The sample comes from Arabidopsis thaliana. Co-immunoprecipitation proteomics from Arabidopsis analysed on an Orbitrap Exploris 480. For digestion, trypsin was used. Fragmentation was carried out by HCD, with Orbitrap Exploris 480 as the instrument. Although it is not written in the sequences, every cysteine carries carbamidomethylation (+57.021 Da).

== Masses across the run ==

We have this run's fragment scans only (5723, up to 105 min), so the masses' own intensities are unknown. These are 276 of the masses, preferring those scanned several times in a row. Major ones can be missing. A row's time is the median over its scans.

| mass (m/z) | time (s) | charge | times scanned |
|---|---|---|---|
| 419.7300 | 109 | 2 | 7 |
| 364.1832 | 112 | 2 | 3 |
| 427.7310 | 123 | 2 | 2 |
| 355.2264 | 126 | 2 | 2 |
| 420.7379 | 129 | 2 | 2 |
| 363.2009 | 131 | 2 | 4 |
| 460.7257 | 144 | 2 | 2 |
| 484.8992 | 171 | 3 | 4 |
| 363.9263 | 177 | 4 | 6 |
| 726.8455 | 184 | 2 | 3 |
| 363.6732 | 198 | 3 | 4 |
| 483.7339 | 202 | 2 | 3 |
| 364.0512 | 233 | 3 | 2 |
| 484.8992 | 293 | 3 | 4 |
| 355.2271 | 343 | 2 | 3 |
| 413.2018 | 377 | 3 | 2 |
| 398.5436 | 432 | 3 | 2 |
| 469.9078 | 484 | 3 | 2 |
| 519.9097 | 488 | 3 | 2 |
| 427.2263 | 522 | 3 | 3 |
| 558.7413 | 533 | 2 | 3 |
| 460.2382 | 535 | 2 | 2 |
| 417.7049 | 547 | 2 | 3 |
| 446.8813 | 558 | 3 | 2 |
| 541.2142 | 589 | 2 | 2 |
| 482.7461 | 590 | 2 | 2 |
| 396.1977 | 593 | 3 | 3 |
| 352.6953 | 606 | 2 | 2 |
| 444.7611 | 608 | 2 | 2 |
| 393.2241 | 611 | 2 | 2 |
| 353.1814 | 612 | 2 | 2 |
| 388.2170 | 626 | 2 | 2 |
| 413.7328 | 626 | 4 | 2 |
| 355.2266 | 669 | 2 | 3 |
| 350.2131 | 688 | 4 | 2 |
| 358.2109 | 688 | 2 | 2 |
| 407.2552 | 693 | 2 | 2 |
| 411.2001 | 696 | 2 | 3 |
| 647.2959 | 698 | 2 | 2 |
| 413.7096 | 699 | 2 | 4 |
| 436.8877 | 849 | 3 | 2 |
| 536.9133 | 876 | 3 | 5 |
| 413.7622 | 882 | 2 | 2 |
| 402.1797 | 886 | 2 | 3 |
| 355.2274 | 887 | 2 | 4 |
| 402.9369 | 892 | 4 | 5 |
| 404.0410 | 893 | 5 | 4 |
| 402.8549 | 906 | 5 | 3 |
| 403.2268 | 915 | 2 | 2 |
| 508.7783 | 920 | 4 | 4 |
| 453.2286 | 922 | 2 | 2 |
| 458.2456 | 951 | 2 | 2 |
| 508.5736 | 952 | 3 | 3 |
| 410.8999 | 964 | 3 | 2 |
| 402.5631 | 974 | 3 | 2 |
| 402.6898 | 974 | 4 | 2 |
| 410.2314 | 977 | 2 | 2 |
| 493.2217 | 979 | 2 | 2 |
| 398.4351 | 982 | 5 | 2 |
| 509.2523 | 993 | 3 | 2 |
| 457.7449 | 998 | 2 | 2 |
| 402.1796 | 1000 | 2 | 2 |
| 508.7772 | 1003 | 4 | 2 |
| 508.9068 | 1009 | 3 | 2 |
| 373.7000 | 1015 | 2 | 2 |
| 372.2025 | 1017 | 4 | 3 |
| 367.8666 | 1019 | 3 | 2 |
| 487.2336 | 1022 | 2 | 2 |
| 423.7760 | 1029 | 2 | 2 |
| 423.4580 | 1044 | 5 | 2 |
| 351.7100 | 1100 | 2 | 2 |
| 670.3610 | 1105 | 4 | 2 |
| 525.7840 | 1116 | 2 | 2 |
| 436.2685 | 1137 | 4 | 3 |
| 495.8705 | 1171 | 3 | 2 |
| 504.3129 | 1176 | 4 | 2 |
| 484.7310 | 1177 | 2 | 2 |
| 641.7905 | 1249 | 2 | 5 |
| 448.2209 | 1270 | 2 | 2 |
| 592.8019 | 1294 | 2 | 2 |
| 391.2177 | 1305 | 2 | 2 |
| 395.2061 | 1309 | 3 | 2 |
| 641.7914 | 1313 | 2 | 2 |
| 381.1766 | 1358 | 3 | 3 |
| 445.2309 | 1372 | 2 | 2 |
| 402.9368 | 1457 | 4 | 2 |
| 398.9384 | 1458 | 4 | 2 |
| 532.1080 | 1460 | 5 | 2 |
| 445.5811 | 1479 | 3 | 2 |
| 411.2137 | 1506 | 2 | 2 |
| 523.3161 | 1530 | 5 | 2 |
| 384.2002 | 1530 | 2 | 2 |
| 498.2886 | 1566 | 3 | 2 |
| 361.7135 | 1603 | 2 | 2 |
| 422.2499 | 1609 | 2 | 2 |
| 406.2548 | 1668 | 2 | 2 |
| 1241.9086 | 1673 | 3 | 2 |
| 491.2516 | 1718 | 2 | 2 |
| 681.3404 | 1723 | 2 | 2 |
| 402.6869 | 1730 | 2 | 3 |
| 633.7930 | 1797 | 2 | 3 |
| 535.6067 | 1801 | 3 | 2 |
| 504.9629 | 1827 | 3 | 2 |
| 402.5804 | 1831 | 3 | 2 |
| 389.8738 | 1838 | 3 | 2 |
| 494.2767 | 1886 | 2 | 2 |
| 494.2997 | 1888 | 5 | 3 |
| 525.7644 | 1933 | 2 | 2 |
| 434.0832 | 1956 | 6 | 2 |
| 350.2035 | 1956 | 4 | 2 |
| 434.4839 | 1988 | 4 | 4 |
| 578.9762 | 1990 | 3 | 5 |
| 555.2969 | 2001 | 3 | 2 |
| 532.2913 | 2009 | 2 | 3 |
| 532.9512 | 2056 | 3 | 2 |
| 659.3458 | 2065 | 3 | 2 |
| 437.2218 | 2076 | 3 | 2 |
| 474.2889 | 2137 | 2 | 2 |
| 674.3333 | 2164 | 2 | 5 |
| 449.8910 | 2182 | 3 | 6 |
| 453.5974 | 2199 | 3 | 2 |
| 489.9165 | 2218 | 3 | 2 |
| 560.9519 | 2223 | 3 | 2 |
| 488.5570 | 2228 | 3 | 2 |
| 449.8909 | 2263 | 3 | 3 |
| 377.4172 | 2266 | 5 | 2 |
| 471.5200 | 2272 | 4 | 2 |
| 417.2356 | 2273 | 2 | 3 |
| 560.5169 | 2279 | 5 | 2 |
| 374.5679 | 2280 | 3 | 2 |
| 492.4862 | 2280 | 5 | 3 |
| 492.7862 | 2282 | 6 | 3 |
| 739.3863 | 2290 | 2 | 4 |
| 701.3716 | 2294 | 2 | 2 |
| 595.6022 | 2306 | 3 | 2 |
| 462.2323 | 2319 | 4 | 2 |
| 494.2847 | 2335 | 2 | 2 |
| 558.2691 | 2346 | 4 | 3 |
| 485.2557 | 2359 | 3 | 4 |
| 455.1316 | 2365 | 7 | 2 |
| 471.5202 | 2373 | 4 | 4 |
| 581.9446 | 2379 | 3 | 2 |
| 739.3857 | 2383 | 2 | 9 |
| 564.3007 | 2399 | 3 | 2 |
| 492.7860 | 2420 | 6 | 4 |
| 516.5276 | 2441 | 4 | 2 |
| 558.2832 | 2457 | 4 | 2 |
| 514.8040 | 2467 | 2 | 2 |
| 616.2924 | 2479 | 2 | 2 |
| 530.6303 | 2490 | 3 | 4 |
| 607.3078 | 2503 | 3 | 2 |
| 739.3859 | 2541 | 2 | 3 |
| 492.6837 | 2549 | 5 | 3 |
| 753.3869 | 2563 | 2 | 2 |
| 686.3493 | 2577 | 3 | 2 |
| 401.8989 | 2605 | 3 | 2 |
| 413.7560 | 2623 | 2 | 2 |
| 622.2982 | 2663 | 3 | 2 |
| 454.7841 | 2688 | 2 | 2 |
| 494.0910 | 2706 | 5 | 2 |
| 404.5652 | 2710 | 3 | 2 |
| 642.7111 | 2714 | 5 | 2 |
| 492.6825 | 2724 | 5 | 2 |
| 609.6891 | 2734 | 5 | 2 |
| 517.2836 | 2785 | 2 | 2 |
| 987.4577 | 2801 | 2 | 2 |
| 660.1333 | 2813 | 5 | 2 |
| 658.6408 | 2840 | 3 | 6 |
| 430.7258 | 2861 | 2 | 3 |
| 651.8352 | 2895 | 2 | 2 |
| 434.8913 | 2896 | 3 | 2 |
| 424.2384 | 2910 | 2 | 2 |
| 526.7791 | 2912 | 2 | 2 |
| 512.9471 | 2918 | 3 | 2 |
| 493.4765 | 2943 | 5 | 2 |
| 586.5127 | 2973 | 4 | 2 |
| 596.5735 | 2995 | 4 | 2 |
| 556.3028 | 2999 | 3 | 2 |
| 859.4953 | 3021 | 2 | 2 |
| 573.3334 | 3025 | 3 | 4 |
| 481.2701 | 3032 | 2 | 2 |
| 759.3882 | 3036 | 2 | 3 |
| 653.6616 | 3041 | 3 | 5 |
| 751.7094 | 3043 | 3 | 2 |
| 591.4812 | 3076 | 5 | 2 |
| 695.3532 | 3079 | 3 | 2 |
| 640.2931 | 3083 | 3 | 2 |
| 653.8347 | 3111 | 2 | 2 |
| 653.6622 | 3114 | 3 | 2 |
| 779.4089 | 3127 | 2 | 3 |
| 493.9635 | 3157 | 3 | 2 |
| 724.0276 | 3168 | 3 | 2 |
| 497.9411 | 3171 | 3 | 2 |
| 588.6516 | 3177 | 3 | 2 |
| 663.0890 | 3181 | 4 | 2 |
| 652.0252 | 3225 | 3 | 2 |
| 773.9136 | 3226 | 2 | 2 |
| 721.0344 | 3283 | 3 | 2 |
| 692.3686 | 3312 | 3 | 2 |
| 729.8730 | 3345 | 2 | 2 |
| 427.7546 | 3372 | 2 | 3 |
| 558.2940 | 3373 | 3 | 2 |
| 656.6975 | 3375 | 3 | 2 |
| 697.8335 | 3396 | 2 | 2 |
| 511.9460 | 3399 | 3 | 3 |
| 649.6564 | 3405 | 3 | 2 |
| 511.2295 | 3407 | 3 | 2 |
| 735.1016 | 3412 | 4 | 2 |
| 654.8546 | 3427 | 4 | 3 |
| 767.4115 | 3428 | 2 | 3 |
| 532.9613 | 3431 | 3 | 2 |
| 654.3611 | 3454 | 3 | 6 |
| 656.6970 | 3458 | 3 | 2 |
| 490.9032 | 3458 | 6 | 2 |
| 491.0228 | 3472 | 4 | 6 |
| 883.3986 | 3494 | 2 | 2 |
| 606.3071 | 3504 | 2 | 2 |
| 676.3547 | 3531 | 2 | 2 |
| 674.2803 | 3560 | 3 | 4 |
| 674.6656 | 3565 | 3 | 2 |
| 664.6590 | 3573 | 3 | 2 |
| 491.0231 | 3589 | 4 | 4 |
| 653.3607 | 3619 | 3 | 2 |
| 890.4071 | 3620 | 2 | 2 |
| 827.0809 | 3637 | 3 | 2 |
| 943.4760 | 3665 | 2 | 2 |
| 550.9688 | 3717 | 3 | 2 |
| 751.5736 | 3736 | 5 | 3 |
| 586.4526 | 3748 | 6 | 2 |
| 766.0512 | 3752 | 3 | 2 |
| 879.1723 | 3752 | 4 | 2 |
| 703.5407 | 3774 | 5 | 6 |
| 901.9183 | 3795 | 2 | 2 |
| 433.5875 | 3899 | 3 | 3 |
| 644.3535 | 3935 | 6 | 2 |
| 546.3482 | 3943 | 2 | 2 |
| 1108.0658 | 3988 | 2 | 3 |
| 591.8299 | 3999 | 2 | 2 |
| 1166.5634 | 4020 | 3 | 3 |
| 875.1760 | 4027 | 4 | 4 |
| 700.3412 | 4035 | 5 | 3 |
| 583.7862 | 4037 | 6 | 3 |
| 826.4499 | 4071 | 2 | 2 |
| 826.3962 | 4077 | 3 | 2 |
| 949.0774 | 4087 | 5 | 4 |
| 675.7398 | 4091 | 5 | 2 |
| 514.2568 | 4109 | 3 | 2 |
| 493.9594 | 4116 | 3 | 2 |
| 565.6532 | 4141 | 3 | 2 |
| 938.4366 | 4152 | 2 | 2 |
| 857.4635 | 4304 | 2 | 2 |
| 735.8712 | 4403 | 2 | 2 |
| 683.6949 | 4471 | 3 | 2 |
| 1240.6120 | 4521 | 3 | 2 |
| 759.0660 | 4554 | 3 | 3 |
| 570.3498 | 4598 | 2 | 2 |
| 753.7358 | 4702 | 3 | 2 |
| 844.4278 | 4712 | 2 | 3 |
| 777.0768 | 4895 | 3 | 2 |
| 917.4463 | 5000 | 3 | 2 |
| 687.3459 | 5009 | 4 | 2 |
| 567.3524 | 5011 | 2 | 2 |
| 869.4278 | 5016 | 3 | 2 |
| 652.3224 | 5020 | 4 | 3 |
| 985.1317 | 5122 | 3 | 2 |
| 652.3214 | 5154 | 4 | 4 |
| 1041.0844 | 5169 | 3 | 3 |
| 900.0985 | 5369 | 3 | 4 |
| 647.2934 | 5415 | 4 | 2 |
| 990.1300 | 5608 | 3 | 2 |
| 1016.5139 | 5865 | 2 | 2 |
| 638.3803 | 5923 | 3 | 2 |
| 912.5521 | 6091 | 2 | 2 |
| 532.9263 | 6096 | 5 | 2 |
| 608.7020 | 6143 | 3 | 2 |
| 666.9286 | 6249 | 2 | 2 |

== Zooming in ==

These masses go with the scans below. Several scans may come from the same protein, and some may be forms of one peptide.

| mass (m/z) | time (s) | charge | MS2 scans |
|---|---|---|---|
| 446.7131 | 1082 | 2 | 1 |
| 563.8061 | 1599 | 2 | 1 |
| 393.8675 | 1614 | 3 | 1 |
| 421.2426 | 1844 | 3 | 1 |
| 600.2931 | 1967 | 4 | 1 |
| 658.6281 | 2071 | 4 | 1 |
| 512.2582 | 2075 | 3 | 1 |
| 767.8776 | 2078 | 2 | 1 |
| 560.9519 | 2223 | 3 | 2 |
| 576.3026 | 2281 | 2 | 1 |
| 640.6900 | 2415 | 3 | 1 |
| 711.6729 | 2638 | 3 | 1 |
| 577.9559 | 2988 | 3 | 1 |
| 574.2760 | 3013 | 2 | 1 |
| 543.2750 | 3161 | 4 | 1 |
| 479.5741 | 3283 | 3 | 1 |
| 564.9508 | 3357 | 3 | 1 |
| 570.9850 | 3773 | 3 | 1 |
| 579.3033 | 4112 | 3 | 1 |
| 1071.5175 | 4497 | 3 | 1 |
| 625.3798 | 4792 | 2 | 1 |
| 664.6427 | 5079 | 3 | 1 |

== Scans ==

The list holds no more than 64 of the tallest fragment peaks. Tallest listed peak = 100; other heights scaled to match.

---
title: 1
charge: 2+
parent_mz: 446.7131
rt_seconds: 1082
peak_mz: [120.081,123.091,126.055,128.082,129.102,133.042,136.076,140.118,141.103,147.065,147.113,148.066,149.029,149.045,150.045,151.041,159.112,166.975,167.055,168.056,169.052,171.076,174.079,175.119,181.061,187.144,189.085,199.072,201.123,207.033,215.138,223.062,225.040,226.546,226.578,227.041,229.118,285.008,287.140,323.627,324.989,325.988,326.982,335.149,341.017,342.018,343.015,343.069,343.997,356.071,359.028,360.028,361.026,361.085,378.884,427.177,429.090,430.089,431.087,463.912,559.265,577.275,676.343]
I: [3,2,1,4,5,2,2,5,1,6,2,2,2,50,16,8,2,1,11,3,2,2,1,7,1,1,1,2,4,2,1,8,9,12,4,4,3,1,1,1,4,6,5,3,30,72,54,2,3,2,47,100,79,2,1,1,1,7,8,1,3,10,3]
Peptide candidates:
  ESVELCR - very likely
Marked peaks: 133.04 [immonium C(cam)]; 175.12 [y1]; 189.09 [a2]; 199.07 [b2-H2O]; 335.15 [y2]; 427.18 [b4-H2O]; 559.27 [y4-H2O]; 577.28 [y4]; 676.34 [y5]

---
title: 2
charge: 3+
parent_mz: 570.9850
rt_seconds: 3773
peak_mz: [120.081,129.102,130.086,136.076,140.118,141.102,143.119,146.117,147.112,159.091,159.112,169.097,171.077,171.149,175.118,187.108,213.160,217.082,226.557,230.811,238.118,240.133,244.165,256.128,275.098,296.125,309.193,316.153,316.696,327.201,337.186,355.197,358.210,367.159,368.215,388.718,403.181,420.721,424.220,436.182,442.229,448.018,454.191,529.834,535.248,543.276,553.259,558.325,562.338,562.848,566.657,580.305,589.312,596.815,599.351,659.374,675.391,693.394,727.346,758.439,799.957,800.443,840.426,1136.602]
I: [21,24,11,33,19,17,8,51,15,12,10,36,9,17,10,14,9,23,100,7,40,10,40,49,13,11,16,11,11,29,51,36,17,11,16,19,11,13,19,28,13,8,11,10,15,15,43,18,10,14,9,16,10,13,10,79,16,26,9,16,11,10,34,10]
Peptide candidates:
  LLHESLM[Oxidation]LVTSLNPK - near certain
Marked peaks: 129.10 [y1-H2O]; 130.09 [y1-NH3]; 147.11 [y1]; 244.17 [y2]; 358.21 [y3]; 420.72 [b7^2+]; 558.33 [y5]; 580.31 [b5]; 659.37 [y6]; 675.39 [b6-H2O]; 693.39 [b6]; 758.44 [y7]; 840.43 [b7]

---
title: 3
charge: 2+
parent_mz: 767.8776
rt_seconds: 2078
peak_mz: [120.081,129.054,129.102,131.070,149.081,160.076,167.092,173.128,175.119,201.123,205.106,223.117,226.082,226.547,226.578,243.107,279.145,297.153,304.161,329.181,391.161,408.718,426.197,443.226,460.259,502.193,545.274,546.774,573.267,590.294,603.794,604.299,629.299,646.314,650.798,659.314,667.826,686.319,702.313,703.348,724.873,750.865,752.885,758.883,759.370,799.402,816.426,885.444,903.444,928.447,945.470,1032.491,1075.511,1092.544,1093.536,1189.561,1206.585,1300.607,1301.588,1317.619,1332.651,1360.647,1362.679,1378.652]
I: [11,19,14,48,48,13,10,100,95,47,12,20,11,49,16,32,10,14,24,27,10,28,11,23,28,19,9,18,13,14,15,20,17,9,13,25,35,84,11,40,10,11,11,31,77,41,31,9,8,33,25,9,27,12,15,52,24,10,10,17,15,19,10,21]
Peptide candidates:
  SLQNFEIGGERER - very likely
Marked peaks: 120.08 [immonium F]; 173.13 [a2]; 175.12 [y1]; 201.12 [b2]; 243.11 [internal-QN]; 304.16 [y2]; 329.18 [b3]; 391.16 [internal-NFE]; 408.72 [y7^2+]; 426.20 [b4-NH3]; 443.23 [b4]; 460.26 [y3]; 546.77 [y9^2+]; 573.27 [b5-NH3]; 590.29 [b5]; 603.79 [y10^2+]; 604.30 [y10^2+ iso1]; 629.30 [y5-NH3]; 659.31 [y11-NH3^2+]; 667.83 [y11^2+]; 686.32 [y6-NH3]; 702.31 [b6-NH3]; 703.35 [y6]; 758.88 [precursor-H2O^2+]; 759.37 [precursor-NH3^2+]; 799.40 [y7-NH3]; 816.43 [y7]; 928.45 [b9-H2O]; 945.47 [y8]; 1075.51 [b10]; 1092.54 [y9]; 1189.56 [y10-NH3]; 1206.59 [y10]; 1317.62 [y11-NH3]; 1332.65 [a12]; 1360.65 [b12]

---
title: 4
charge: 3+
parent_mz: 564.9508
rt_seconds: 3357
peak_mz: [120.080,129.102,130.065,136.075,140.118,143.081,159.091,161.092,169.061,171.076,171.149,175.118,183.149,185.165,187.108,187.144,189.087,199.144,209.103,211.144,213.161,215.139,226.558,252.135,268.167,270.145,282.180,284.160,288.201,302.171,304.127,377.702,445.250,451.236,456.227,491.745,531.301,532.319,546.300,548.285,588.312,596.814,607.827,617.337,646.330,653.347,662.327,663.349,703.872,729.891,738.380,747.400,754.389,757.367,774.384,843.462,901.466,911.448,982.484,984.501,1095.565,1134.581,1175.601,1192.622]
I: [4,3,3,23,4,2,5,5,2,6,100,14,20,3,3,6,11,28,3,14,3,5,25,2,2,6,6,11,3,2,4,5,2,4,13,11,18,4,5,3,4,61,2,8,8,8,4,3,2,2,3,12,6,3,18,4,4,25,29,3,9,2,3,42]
Peptide candidates:
  EGYETLVFHATGVGGR - very likely
Marked peaks: 120.08 [immonium F]; 136.08 [immonium Y]; 169.06 [b2-H2O]; 175.12 [y1]; 377.70 [y8^2+]; 445.25 [y5]; 451.24 [y9^2+]; 546.30 [y6]; 607.83 [y12^2+]; 617.34 [y7]; 663.35 [y13-H2O^2+]; 754.39 [y8]; 901.47 [y9]

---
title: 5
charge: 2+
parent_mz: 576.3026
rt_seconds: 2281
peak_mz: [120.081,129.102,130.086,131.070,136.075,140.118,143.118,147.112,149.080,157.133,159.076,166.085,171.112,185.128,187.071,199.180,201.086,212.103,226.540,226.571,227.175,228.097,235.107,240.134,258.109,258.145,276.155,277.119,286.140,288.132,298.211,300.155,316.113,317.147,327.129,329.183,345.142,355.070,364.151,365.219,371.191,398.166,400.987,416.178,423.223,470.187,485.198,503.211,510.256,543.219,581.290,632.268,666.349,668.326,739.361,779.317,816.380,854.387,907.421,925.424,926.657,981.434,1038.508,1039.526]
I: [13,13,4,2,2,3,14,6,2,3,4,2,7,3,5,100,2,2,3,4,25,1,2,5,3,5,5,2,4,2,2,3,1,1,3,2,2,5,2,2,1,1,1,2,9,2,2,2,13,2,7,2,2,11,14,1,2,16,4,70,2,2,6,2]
Peptide candidates:
  LIADASASFEK - near certain
Marked peaks: 120.08 [immonium F]; 129.10 [y1-H2O]; 130.09 [y1-NH3]; 147.11 [y1]; 157.13 [internal-IA-CO]; 159.08 [internal-AS]; 185.13 [internal-IA]; 187.07 [internal-AD]; 199.18 [a2]; 227.18 [b2]; 235.11 [internal-SF]; 258.11 [internal-ADA]; 258.15 [y2-H2O]; 276.16 [y2]; 277.12 [internal-FE]; 298.21 [b3]; 300.16 [internal-IAD]; 317.15 [internal-ASAS]; 345.14 [internal-ADAS]; 364.15 [internal-SFE]; 371.19 [internal-IADA]; 423.22 [y3]; 510.26 [y4]; 581.29 [y5]; 668.33 [y6]; 739.36 [y7]; 854.39 [y8]; 907.42 [y9-H2O]; 925.42 [y9]; 1038.51 [y10]

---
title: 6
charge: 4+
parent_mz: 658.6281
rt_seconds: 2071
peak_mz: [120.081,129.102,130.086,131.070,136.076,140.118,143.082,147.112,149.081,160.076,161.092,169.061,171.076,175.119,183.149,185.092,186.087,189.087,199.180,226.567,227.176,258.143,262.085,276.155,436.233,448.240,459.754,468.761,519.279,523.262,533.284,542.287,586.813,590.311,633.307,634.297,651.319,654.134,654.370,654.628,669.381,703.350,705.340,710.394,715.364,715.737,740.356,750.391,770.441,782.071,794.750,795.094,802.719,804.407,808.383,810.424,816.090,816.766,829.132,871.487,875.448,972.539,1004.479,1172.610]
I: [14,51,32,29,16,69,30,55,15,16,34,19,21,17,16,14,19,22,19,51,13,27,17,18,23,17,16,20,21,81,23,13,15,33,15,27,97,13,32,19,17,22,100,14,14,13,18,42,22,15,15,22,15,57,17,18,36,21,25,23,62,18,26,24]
Peptide candidates:
  LLPPGDLVAVPENATIRELKSAAEK - long shot
Marked peaks: 129.10 [y1-H2O]; 130.09 [y1-NH3]; 147.11 [y1]; 199.18 [a2]; 227.18 [b2]; 258.14 [y2-H2O]; 276.16 [y2]; 654.13 [precursor-H2O^4+]; 654.37 [precursor-NH3^4+]; 829.13 [b24^3+]

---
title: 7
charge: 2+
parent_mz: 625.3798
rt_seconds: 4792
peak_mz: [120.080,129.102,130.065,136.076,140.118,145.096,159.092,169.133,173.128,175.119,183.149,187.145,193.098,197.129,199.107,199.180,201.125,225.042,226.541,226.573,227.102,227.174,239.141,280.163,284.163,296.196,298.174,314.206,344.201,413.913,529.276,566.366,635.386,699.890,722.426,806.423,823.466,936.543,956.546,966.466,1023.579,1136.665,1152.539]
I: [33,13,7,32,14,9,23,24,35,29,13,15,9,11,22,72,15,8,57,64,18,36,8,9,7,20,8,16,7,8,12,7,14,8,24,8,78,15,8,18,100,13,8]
Peptide candidates:
  ILSITSFSIIR - near certain
Marked peaks: 120.08 [immonium F]; 173.13 [internal-LS-CO]; 175.12 [y1]; 199.18 [a2]; 201.13 [internal-LS]; 227.17 [b2]; 296.20 [b3-H2O]; 314.21 [b3]; 635.39 [y5]; 823.47 [y7]; 936.54 [y8]; 1023.58 [y9]; 1136.67 [y10]

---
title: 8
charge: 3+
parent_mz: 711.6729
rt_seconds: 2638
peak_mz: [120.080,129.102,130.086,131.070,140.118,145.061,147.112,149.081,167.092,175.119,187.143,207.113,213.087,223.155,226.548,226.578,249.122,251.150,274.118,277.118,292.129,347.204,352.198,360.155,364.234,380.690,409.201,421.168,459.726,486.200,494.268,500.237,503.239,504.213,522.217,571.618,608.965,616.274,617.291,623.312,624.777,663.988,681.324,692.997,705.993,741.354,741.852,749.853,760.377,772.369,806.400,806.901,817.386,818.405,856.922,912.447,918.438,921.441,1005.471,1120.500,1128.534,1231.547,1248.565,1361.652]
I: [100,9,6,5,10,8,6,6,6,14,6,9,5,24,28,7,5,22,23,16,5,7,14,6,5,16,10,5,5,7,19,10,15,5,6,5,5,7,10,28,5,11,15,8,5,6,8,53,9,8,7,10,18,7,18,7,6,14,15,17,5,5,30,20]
Peptide candidates:
  GSFETIHIQDSTGHEFATR - near certain
Marked peaks: 120.08 [immonium F]; 145.06 [b2]; 175.12 [y1]; 223.16 [internal-IH-CO]; 249.12 [internal-FE-CO]; 251.15 [internal-IH]; 274.12 [b3-H2O]; 277.12 [internal-FE]; 292.13 [b3]; 347.20 [y3]; 352.20 [internal-TIH]; 364.23 [internal-IHI]; 380.69 [y6^2+]; 409.20 [y7^2+]; 421.17 [b4]; 459.73 [y8^2+]; 494.27 [y4]; 503.24 [y9^2+]; 504.21 [b5-H2O]; 522.22 [b5]; 616.27 [y11-NH3^2+]; 617.29 [b6-H2O]; 623.31 [y5]; 624.78 [y11^2+]; 681.32 [y12^2+]; 705.99 [precursor-NH3^3+]; 741.35 [y13-NH3^2+]; 741.85 [y13-NH3^2+ iso1]; 749.85 [y13^2+]; 760.38 [y6]; 772.37 [b7]; 806.40 [y14^2+]; 806.90 [y14^2+ iso1]; 817.39 [y7]; 856.92 [y15^2+]; 912.45 [y16-H2O^2+]; 918.44 [y8]; 921.44 [y16^2+]; 1005.47 [y9]; 1120.50 [y10]; 1128.53 [b10]; 1231.55 [y11-NH3]; 1248.57 [y11]; 1361.65 [y12]

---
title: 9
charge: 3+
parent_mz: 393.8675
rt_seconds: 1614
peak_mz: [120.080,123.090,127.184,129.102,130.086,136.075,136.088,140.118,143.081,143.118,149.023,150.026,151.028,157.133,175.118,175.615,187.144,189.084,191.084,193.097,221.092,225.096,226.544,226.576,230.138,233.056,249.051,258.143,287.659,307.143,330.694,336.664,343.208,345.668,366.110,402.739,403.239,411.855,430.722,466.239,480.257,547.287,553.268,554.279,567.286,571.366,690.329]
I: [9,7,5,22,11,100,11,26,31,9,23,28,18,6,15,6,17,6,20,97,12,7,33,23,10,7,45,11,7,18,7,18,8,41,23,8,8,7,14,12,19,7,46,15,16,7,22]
Peptide candidates:
  GYVGIHSSGFR - near certain
Marked peaks: 120.08 [immonium F]; 136.08 [immonium Y]; 175.12 [y1]; 193.10 [a2]; 221.09 [b2]; 225.10 [internal-HS]; 336.66 [y6-H2O^2+]; 345.67 [y6^2+]; 430.72 [y8^2+]; 466.24 [y4]; 480.26 [y9^2+]; 553.27 [y5]; 690.33 [y6]

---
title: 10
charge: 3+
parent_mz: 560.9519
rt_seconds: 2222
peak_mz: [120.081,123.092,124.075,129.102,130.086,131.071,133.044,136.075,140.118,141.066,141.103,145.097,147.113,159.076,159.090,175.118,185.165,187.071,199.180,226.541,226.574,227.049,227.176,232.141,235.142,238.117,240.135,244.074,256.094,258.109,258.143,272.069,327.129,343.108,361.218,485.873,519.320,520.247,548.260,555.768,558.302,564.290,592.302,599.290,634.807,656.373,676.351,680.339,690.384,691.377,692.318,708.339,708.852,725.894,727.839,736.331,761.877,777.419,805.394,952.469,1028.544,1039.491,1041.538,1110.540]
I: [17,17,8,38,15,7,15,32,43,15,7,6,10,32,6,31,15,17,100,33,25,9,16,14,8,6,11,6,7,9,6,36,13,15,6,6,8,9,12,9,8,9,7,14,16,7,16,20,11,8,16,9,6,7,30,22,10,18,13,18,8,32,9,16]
Compared with scan 5, this peptide measures about 529.24 Da heavier. The peaks in common include that scan's b2. Shifted by that mass: that scan's y1 to 676.35 (y5 here), y2 to 805.39 (y6 here), y3 to 952.47 (y7 here), y4 to 1039.49 (y8 here), y5 to 1110.54 (y9 here).
Peptide candidates:
  LIADASASFEKNCVR - near certain
Marked peaks: 120.08 [immonium F]; 133.04 [immonium C(cam)]; 175.12 [y1]; 199.18 [a2]; 227.18 [b2]; 258.11 [internal-ADA]; 520.25 [y8^2+]; 548.26 [y4]; 555.77 [y9^2+]; 599.29 [y10^2+]; 634.81 [y11^2+]; 676.35 [y5]; 692.32 [y12^2+]; 727.84 [y13^2+]; 805.39 [y6]; 952.47 [y7]; 1039.49 [y8]; 1110.54 [y9]

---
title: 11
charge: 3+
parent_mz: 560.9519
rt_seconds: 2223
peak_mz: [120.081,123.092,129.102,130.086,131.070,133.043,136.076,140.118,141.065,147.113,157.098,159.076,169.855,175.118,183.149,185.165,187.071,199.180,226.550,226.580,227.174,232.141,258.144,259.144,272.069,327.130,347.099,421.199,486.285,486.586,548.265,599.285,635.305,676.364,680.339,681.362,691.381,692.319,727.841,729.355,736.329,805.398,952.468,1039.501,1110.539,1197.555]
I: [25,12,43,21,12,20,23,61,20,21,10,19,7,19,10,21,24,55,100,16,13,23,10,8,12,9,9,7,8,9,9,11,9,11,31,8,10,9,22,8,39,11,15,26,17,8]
Same precursor as scan 10 and at about the same time. The peaks in common include that scan's y5, y6, y7, y8, y9, y10^2+, y12^2+ and y13^2+.
Peptide candidates:
  LIADASASFEKNCVR - near certain
Marked peaks: 120.08 [immonium F]; 133.04 [immonium C(cam)]; 175.12 [y1]; 199.18 [a2]; 227.17 [b2]; 548.27 [y4]; 599.29 [y10^2+]; 676.36 [y5]; 692.32 [y12^2+]; 727.84 [y13^2+]; 805.40 [y6]; 952.47 [y7]; 1039.50 [y8]; 1110.54 [y9]; 1197.56 [y10]

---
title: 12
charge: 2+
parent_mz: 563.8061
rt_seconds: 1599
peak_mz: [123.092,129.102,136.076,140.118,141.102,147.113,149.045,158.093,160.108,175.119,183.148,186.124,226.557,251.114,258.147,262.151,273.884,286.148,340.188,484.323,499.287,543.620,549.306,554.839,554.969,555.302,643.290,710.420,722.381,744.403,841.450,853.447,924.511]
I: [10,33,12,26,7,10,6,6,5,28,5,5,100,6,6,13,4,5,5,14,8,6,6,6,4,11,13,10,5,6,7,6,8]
Peptide candidates:
  ERMPEPIVR - near certain
Marked peaks: 158.09 [y1-NH3]; 175.12 [y1]; 286.15 [b2]; 340.19 [internal-EPI]; 484.32 [y4]; 499.29 [y8^2+]; 555.30 [precursor-NH3^2+]; 643.29 [b5]; 710.42 [y6]; 841.45 [y7]

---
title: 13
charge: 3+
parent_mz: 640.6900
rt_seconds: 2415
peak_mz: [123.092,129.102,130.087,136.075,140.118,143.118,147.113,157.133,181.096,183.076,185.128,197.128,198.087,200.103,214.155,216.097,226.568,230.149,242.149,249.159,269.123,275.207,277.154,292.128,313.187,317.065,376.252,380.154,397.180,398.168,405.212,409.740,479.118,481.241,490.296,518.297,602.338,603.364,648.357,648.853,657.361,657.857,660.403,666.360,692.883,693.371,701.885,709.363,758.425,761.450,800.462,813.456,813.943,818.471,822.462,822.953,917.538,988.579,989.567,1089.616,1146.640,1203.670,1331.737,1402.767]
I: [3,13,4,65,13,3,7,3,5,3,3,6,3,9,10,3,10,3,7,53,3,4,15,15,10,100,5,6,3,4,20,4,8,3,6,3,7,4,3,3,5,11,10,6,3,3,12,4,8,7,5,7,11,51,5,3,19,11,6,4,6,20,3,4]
Peptide candidates:
  LYQLAQGGTAVGTGLNTKK - toss-up
  IYQLAQGGTAVGTGLNTKK - toss-up
Marked peaks, assuming the first: 129.10 [y1-H2O]; 130.09 [y1-NH3]; 136.08 [immonium Y]; 147.11 [y1]; 157.13 [internal-LA-CO]; 185.13 [internal-LA]; 198.09 [internal-NT-H2O]; 200.10 [internal-AQ]; 214.16 [internal-QL-CO]; 216.10 [internal-NT]; 230.15 [internal-TK]; 242.15 [internal-QL]; 249.16 [a2]; 275.21 [y2]; 277.15 [b2]; 292.13 [internal-YQ]; 313.19 [internal-QLA]; 376.25 [y3]; 405.21 [b3]; 409.74 [y8^2+]; 490.30 [y4]; 518.30 [b4]; 602.34 [y13^2+]; 657.36 [y14-H2O^2+]; 657.86 [y14-NH3^2+]; 660.40 [y6]; 666.36 [y14^2+]; 692.88 [y15-H2O^2+]; 693.37 [y15-NH3^2+]; 701.89 [y15^2+]; 758.43 [y16^2+]; 761.45 [y7]; 800.46 [y8-H2O]; 813.46 [y17-H2O^2+]; 813.94 [y17-NH3^2+]; 818.47 [y8]; 822.46 [y17^2+]; 917.54 [y9]; 988.58 [y10]; 1089.62 [y11]; 1146.64 [y12]; 1203.67 [y13]; 1331.74 [y14]; 1402.77 [y15]

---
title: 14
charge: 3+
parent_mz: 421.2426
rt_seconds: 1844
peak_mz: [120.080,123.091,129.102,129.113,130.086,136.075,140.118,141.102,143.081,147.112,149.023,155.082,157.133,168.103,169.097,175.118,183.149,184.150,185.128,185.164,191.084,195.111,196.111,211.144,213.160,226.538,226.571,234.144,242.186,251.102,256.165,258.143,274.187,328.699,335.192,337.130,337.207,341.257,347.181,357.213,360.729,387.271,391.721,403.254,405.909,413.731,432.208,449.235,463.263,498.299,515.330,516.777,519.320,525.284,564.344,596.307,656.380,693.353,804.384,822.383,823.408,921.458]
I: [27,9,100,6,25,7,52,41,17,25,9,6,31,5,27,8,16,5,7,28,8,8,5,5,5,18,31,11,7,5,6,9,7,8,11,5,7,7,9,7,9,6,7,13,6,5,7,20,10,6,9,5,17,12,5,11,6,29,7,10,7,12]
Peptide candidates:
  VIKVEPFNSTK - near certain
Marked peaks: 120.08 [immonium F]; 129.10 [y1-H2O]; 130.09 [y1-NH3]; 147.11 [y1]; 168.10 [y3^2+]; 185.16 [a2]; 213.16 [b2]; 335.19 [y3]; 341.26 [b3]; 347.18 [y6^2+]; 357.21 [internal-KVE]; 432.21 [y4-NH3]; 449.24 [y4]; 516.78 [y9-NH3^2+]; 525.28 [y9^2+]; 596.31 [y5]; 693.35 [y6]; 804.38 [y7-H2O]; 921.46 [y8]

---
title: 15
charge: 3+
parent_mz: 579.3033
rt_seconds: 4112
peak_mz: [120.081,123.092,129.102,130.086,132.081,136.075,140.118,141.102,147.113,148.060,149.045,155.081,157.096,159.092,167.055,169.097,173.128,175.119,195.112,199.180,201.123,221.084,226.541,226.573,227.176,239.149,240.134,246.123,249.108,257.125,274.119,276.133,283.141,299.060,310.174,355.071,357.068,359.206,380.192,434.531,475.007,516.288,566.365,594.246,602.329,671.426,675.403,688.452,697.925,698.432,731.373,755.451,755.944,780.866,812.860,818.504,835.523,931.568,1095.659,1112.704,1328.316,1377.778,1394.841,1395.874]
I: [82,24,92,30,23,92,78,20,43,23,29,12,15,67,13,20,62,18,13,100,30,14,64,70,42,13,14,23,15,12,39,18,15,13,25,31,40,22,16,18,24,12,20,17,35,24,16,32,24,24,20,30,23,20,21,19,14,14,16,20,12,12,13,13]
Peptide candidates: not identified

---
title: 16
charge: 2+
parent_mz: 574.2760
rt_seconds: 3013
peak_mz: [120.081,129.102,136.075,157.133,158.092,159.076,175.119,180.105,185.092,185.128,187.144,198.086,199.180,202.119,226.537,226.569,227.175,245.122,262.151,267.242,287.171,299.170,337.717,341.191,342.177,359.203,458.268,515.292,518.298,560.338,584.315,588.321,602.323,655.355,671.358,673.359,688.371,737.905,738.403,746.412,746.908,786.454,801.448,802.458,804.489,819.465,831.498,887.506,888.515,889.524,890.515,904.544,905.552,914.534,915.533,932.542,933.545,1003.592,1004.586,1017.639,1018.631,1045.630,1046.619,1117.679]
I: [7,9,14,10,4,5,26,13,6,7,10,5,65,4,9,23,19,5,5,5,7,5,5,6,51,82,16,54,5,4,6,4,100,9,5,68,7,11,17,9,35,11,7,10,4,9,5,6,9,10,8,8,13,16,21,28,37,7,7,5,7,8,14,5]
Peptide candidates: no reliable match

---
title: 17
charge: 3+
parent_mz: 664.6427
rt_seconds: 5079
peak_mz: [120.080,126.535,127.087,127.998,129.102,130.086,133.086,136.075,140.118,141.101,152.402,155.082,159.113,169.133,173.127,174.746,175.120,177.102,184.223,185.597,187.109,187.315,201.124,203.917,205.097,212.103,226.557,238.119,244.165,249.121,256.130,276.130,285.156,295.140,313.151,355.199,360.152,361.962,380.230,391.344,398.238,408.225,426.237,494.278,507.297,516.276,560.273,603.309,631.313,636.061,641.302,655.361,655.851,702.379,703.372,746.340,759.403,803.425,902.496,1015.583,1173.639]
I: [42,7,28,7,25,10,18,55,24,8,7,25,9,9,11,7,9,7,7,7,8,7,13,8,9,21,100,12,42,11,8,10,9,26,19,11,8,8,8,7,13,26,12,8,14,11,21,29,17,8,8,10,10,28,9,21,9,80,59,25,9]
Peptide candidates:
  GFAFVEFVDAYDAGEAQR - very likely
Marked peaks: 120.08 [immonium F]; 136.08 [immonium Y]; 175.12 [y1]; 177.10 [a2]; 205.10 [b2]; 276.13 [b3]; 560.27 [y5]; 631.31 [y6]; 746.34 [y7]

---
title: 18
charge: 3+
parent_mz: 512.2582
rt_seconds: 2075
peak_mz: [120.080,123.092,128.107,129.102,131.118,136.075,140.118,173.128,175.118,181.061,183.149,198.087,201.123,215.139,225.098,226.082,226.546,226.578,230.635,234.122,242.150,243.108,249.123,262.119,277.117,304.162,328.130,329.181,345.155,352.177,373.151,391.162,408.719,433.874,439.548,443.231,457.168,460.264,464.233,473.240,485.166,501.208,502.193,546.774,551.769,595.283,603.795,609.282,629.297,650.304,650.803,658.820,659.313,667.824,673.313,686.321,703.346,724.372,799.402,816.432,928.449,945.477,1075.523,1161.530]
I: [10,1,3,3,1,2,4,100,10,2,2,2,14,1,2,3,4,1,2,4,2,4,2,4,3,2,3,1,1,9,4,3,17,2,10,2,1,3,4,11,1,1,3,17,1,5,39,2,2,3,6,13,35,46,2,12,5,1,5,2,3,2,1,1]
Same neutral mass as scan 3, in a different charge state and at about the same time. The peaks in common include scan 3's y3, y6, y7, y7^2+, y8, y9^2+, y10^2+ and y11^2+.
Peptide candidates:
  SLQNFEIGGERER - near certain
Marked peaks: 120.08 [immonium F]; 173.13 [a2]; 175.12 [y1]; 201.12 [b2]; 230.64 [y3^2+]; 234.12 [internal-NF-CO]; 242.15 [internal-LQ]; 243.11 [internal-QN]; 249.12 [internal-FE-CO]; 262.12 [internal-NF]; 277.12 [internal-FE]; 304.16 [y2]; 329.18 [b3]; 352.18 [y6^2+]; 373.15 [internal-NFE-H2O]; 391.16 [internal-NFE]; 408.72 [y7^2+]; 460.26 [y3]; 464.23 [y8-H2O^2+]; 473.24 [y8^2+]; 546.77 [y9^2+]; 595.28 [y10-NH3^2+]; 603.80 [y10^2+]; 629.30 [y5-NH3]; 658.82 [y11-H2O^2+]; 659.31 [y11-NH3^2+]; 667.82 [y11^2+]; 686.32 [y6-NH3]; 703.35 [y6]; 724.37 [y12^2+]; 799.40 [y7-NH3]; 816.43 [y7]; 928.45 [b9-H2O]; 945.48 [y8]

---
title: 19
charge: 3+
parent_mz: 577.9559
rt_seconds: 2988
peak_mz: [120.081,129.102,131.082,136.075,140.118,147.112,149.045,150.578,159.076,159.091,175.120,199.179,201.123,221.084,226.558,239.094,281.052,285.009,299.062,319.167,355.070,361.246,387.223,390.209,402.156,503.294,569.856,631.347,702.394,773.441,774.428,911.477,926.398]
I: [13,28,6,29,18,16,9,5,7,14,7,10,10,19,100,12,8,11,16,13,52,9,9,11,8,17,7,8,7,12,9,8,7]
Peptide candidates:
  ASPTDGLSTEAAQLSQR - very likely
Marked peaks: 131.08 [a2]; 159.08 [b2]; 175.12 [y1]; 387.22 [y7^2+]; 390.21 [y3]; 503.29 [y4]; 631.35 [y5]; 702.39 [y6]; 773.44 [y7]

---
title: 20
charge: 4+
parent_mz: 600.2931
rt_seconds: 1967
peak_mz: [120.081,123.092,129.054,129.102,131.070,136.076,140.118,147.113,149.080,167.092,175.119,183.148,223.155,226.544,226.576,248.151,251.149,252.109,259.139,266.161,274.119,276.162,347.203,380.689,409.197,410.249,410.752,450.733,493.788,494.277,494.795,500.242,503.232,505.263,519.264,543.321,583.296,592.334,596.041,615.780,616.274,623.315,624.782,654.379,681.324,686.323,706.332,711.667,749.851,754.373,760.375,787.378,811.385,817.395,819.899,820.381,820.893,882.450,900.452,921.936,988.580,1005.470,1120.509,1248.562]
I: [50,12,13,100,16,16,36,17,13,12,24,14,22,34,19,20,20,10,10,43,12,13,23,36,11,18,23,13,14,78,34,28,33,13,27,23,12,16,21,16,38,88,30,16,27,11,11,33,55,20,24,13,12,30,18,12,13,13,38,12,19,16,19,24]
Against scan 8, this peptide measures about 265.15 Da heavier. Shared peaks include that scan's y7^2+, y9, y9^2+, y10, y11, y11^2+, y12^2+ and y13^2+. Moved by the same mass: that scan's b4 to 686.32 (b6 here), b5 to 787.38 (b7 here).
Peptide candidates:
  HKGSFETIHIQDSTGHEFATR - near certain
Marked peaks: 120.08 [immonium F]; 175.12 [y1]; 223.16 [internal-IH-CO]; 248.15 [b2-H2O]; 251.15 [internal-IH]; 259.14 [y2-NH3]; 266.16 [b2]; 276.16 [y2]; 347.20 [y3]; 380.69 [y6^2+]; 409.20 [y7^2+]; 450.73 [b8^2+]; 494.28 [y4]; 500.24 [y13^3+]; 503.23 [y9^2+]; 519.26 [b9^2+]; 596.04 [precursor-NH3^4+]; 615.78 [y11-H2O^2+]; 616.27 [y11-NH3^2+]; 623.32 [y5]; 624.78 [y11^2+]; 681.32 [y12^2+]; 686.32 [b6]; 711.67 [y19^3+]; 749.85 [y13^2+]; 754.37 [y20^3+]; 760.38 [y6]; 787.38 [b7]; 811.39 [b15-NH3^2+]; 817.40 [y7]; 819.90 [b15^2+]; 882.45 [b8-H2O]; 900.45 [b8]; 1005.47 [y9]; 1120.51 [y10]; 1248.56 [y11]

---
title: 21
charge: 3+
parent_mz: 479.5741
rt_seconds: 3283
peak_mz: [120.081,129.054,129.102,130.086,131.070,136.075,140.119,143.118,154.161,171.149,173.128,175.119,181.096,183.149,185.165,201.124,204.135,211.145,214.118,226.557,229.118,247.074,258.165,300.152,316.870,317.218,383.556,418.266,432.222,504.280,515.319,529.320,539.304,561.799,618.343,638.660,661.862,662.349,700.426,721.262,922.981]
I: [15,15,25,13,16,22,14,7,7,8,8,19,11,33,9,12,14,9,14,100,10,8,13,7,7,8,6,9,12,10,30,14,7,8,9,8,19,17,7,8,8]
Peptide candidates:
  VNMEYGLDPTIGK - very likely
Marked peaks: 129.10 [y1-H2O]; 130.09 [y1-NH3]; 136.08 [immonium Y]; 201.12 [y4-NH3^2+]; 204.14 [y2]; 214.12 [b2]; 258.17 [y5^2+]; 317.22 [y3]; 418.27 [y4]; 515.32 [y5]

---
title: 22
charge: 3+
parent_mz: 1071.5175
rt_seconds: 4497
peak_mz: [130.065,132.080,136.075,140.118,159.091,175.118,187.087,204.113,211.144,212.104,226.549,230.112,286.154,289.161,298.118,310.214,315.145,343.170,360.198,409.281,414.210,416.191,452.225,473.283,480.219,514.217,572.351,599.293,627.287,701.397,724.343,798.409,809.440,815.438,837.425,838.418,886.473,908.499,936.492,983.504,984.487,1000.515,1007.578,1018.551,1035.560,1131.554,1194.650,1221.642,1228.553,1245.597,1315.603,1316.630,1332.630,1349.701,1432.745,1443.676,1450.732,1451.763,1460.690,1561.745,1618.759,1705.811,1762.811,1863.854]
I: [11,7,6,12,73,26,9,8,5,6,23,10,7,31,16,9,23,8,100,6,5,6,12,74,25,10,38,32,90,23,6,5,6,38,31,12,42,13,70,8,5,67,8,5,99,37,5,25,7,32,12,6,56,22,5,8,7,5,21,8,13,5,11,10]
Peptide candidates:
  LNDHFPLVVWQTGSGTQSNMNANEVIANR - very likely
Marked peaks: 159.09 [immonium W]; 175.12 [y1]; 211.14 [internal-PL]; 212.10 [internal-QT-H2O]; 230.11 [internal-QT]; 286.15 [internal-VW]; 289.16 [y2]; 310.21 [internal-PLV]; 315.15 [internal-WQ]; 343.17 [y3-NH3]; 360.20 [y3]; 409.28 [internal-PLVV]; 414.21 [internal-VWQ]; 416.19 [internal-WQT]; 452.23 [a4]; 473.28 [y4]; 480.22 [b4]; 572.35 [y5]; 599.29 [a5]; 627.29 [b5]; 701.40 [y6]; 724.34 [b6]; 798.41 [y7-NH3]; 815.44 [y7]; 837.43 [b7]; 886.47 [y8]; 908.50 [a8]; 936.49 [b8]; 984.49 [b18^2+]; 1000.52 [y9]; 1035.56 [b9]; 1131.55 [y10]; 1221.64 [b10]; 1245.60 [y11]; 1315.60 [y12-NH3]; 1332.63 [y12]; 1349.70 [b11]; 1432.75 [b12-H2O]; 1460.69 [y13]; 1561.75 [y14]; 1618.76 [y15]; 1762.81 [y17]; 1863.85 [y18]

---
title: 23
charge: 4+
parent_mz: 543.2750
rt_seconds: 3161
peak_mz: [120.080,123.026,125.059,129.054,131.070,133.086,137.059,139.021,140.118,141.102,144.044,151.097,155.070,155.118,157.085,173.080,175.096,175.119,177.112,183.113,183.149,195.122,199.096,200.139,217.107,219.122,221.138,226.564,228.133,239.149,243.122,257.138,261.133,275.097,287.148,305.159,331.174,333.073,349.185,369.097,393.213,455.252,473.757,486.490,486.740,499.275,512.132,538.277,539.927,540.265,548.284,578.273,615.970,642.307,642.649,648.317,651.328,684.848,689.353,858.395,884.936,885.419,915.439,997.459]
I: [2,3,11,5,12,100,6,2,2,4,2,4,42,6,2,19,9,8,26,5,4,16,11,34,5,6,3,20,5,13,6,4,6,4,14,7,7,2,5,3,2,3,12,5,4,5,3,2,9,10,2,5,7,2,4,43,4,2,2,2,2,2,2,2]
Peptide candidates:
  NIPLDCRPEELREPFER - near certain
Marked peaks: 120.08 [immonium F]; 175.12 [y1]; 200.14 [a2]; 228.13 [b2]; 473.76 [y7^2+]; 486.49 [y15^4+]; 486.74 [y15^4+ iso1]; 538.28 [y8^2+]; 539.93 [y12^3+]; 540.27 [y12^3+ iso1]; 548.28 [y4]; 578.27 [y13^3+]; 615.97 [y14^3+]; 648.32 [y15^3+]; 651.33 [y10^2+]; 858.40 [y13-NH3^2+]

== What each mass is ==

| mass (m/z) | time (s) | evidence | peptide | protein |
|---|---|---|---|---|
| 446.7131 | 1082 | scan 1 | ESVELCR | ACA2 (or a close relative) |
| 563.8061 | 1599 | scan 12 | ERMPEPIVR | FUM1 (or a close relative) |
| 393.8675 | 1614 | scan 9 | GYVGIHSSGFR | RH56 |
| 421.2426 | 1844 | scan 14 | VIKVEPFNSTK | ACA2 (or a close relative) |
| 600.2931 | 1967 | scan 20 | HKGSFETIHIQDSTGHEFATR | RPS4A (or a close relative) |
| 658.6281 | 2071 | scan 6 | LLPPGDLVAVPENATIRELKSAAEK (only a guess) | - |
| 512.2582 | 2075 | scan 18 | SLQNFEIGGERER | FUM1 |
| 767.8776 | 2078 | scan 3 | SLQNFEIGGERER | FUM1 |
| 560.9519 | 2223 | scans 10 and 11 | LIADASASFEKNCVR | FUM1 (or a close relative) |
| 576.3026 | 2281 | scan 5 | LIADASASFEK | FUM1 (or a close relative) |
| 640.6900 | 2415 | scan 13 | LYQLAQGGTAVGTGLNTKK (I or L uncertain) | FUM1 (or a close relative) |
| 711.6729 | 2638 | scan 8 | GSFETIHIQDSTGHEFATR | RPS4A (or a close relative) |
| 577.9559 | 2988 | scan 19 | ASPTDGLSTEAAQLSQR | ACA2 |
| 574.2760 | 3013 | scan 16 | no label | - |
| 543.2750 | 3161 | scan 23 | NIPLDCRPEELREPFER | SCL30 |
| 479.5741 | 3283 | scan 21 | VNMEYGLDPTIGK | FUM1 |
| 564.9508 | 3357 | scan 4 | EGYETLVFHATGVGGR | AT5G66420 protein (Q9FJZ7) |
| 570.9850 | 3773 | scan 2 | LLHESLM[Oxidation]LVTSLNPK | FUM1 (or a close relative) |
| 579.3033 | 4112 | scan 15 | no label | - |
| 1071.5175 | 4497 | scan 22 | LNDHFPLVVWQTGSGTQSNMNANEVIANR | FUM1 (or a close relative) |
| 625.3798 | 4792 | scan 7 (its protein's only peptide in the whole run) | ILSITSFSIIR | MATH domain-containing protein (A0A178UI02) (rests on one peptide) |
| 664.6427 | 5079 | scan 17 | GFAFVEFVDAYDAGEAQR | SCL30 |

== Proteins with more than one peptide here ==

- Scans 1, 14 and 19: 3 peptides of Calcium-transporting ATPase 2, plasma membrane-type (ACA2, O81108). These scans cover residues 128-144, 548-558 and 664-670 of its 1014 residues. 2 of the peptides could also come from a close relative.
- Scans 2, 3, 5, 10, 11, 12, 13, 18, 21 and 22: 8 peptides of Fumarate hydratase 1, mitochondrial (FUM1, P93033). These scans cover residues 57-76, 88-100, 114-142, 250-268, 403-417 and 429-443 of its 492 residues. 6 of the peptides could also come from a close relative.
- Scans 8 and 20: 2 peptides of Small ribosomal subunit protein eS4z (RPS4A, Q93VH9). These scans cover residues 201-221 of its 261 residues. Each could also come from a close relative.
- Scans 17 and 23: 2 peptides of Serine/arginine-rich SC35-like splicing factor SCL30 (SCL30, Q8L3X8). These scans cover residues 53-69 and 89-106 of its 262 residues.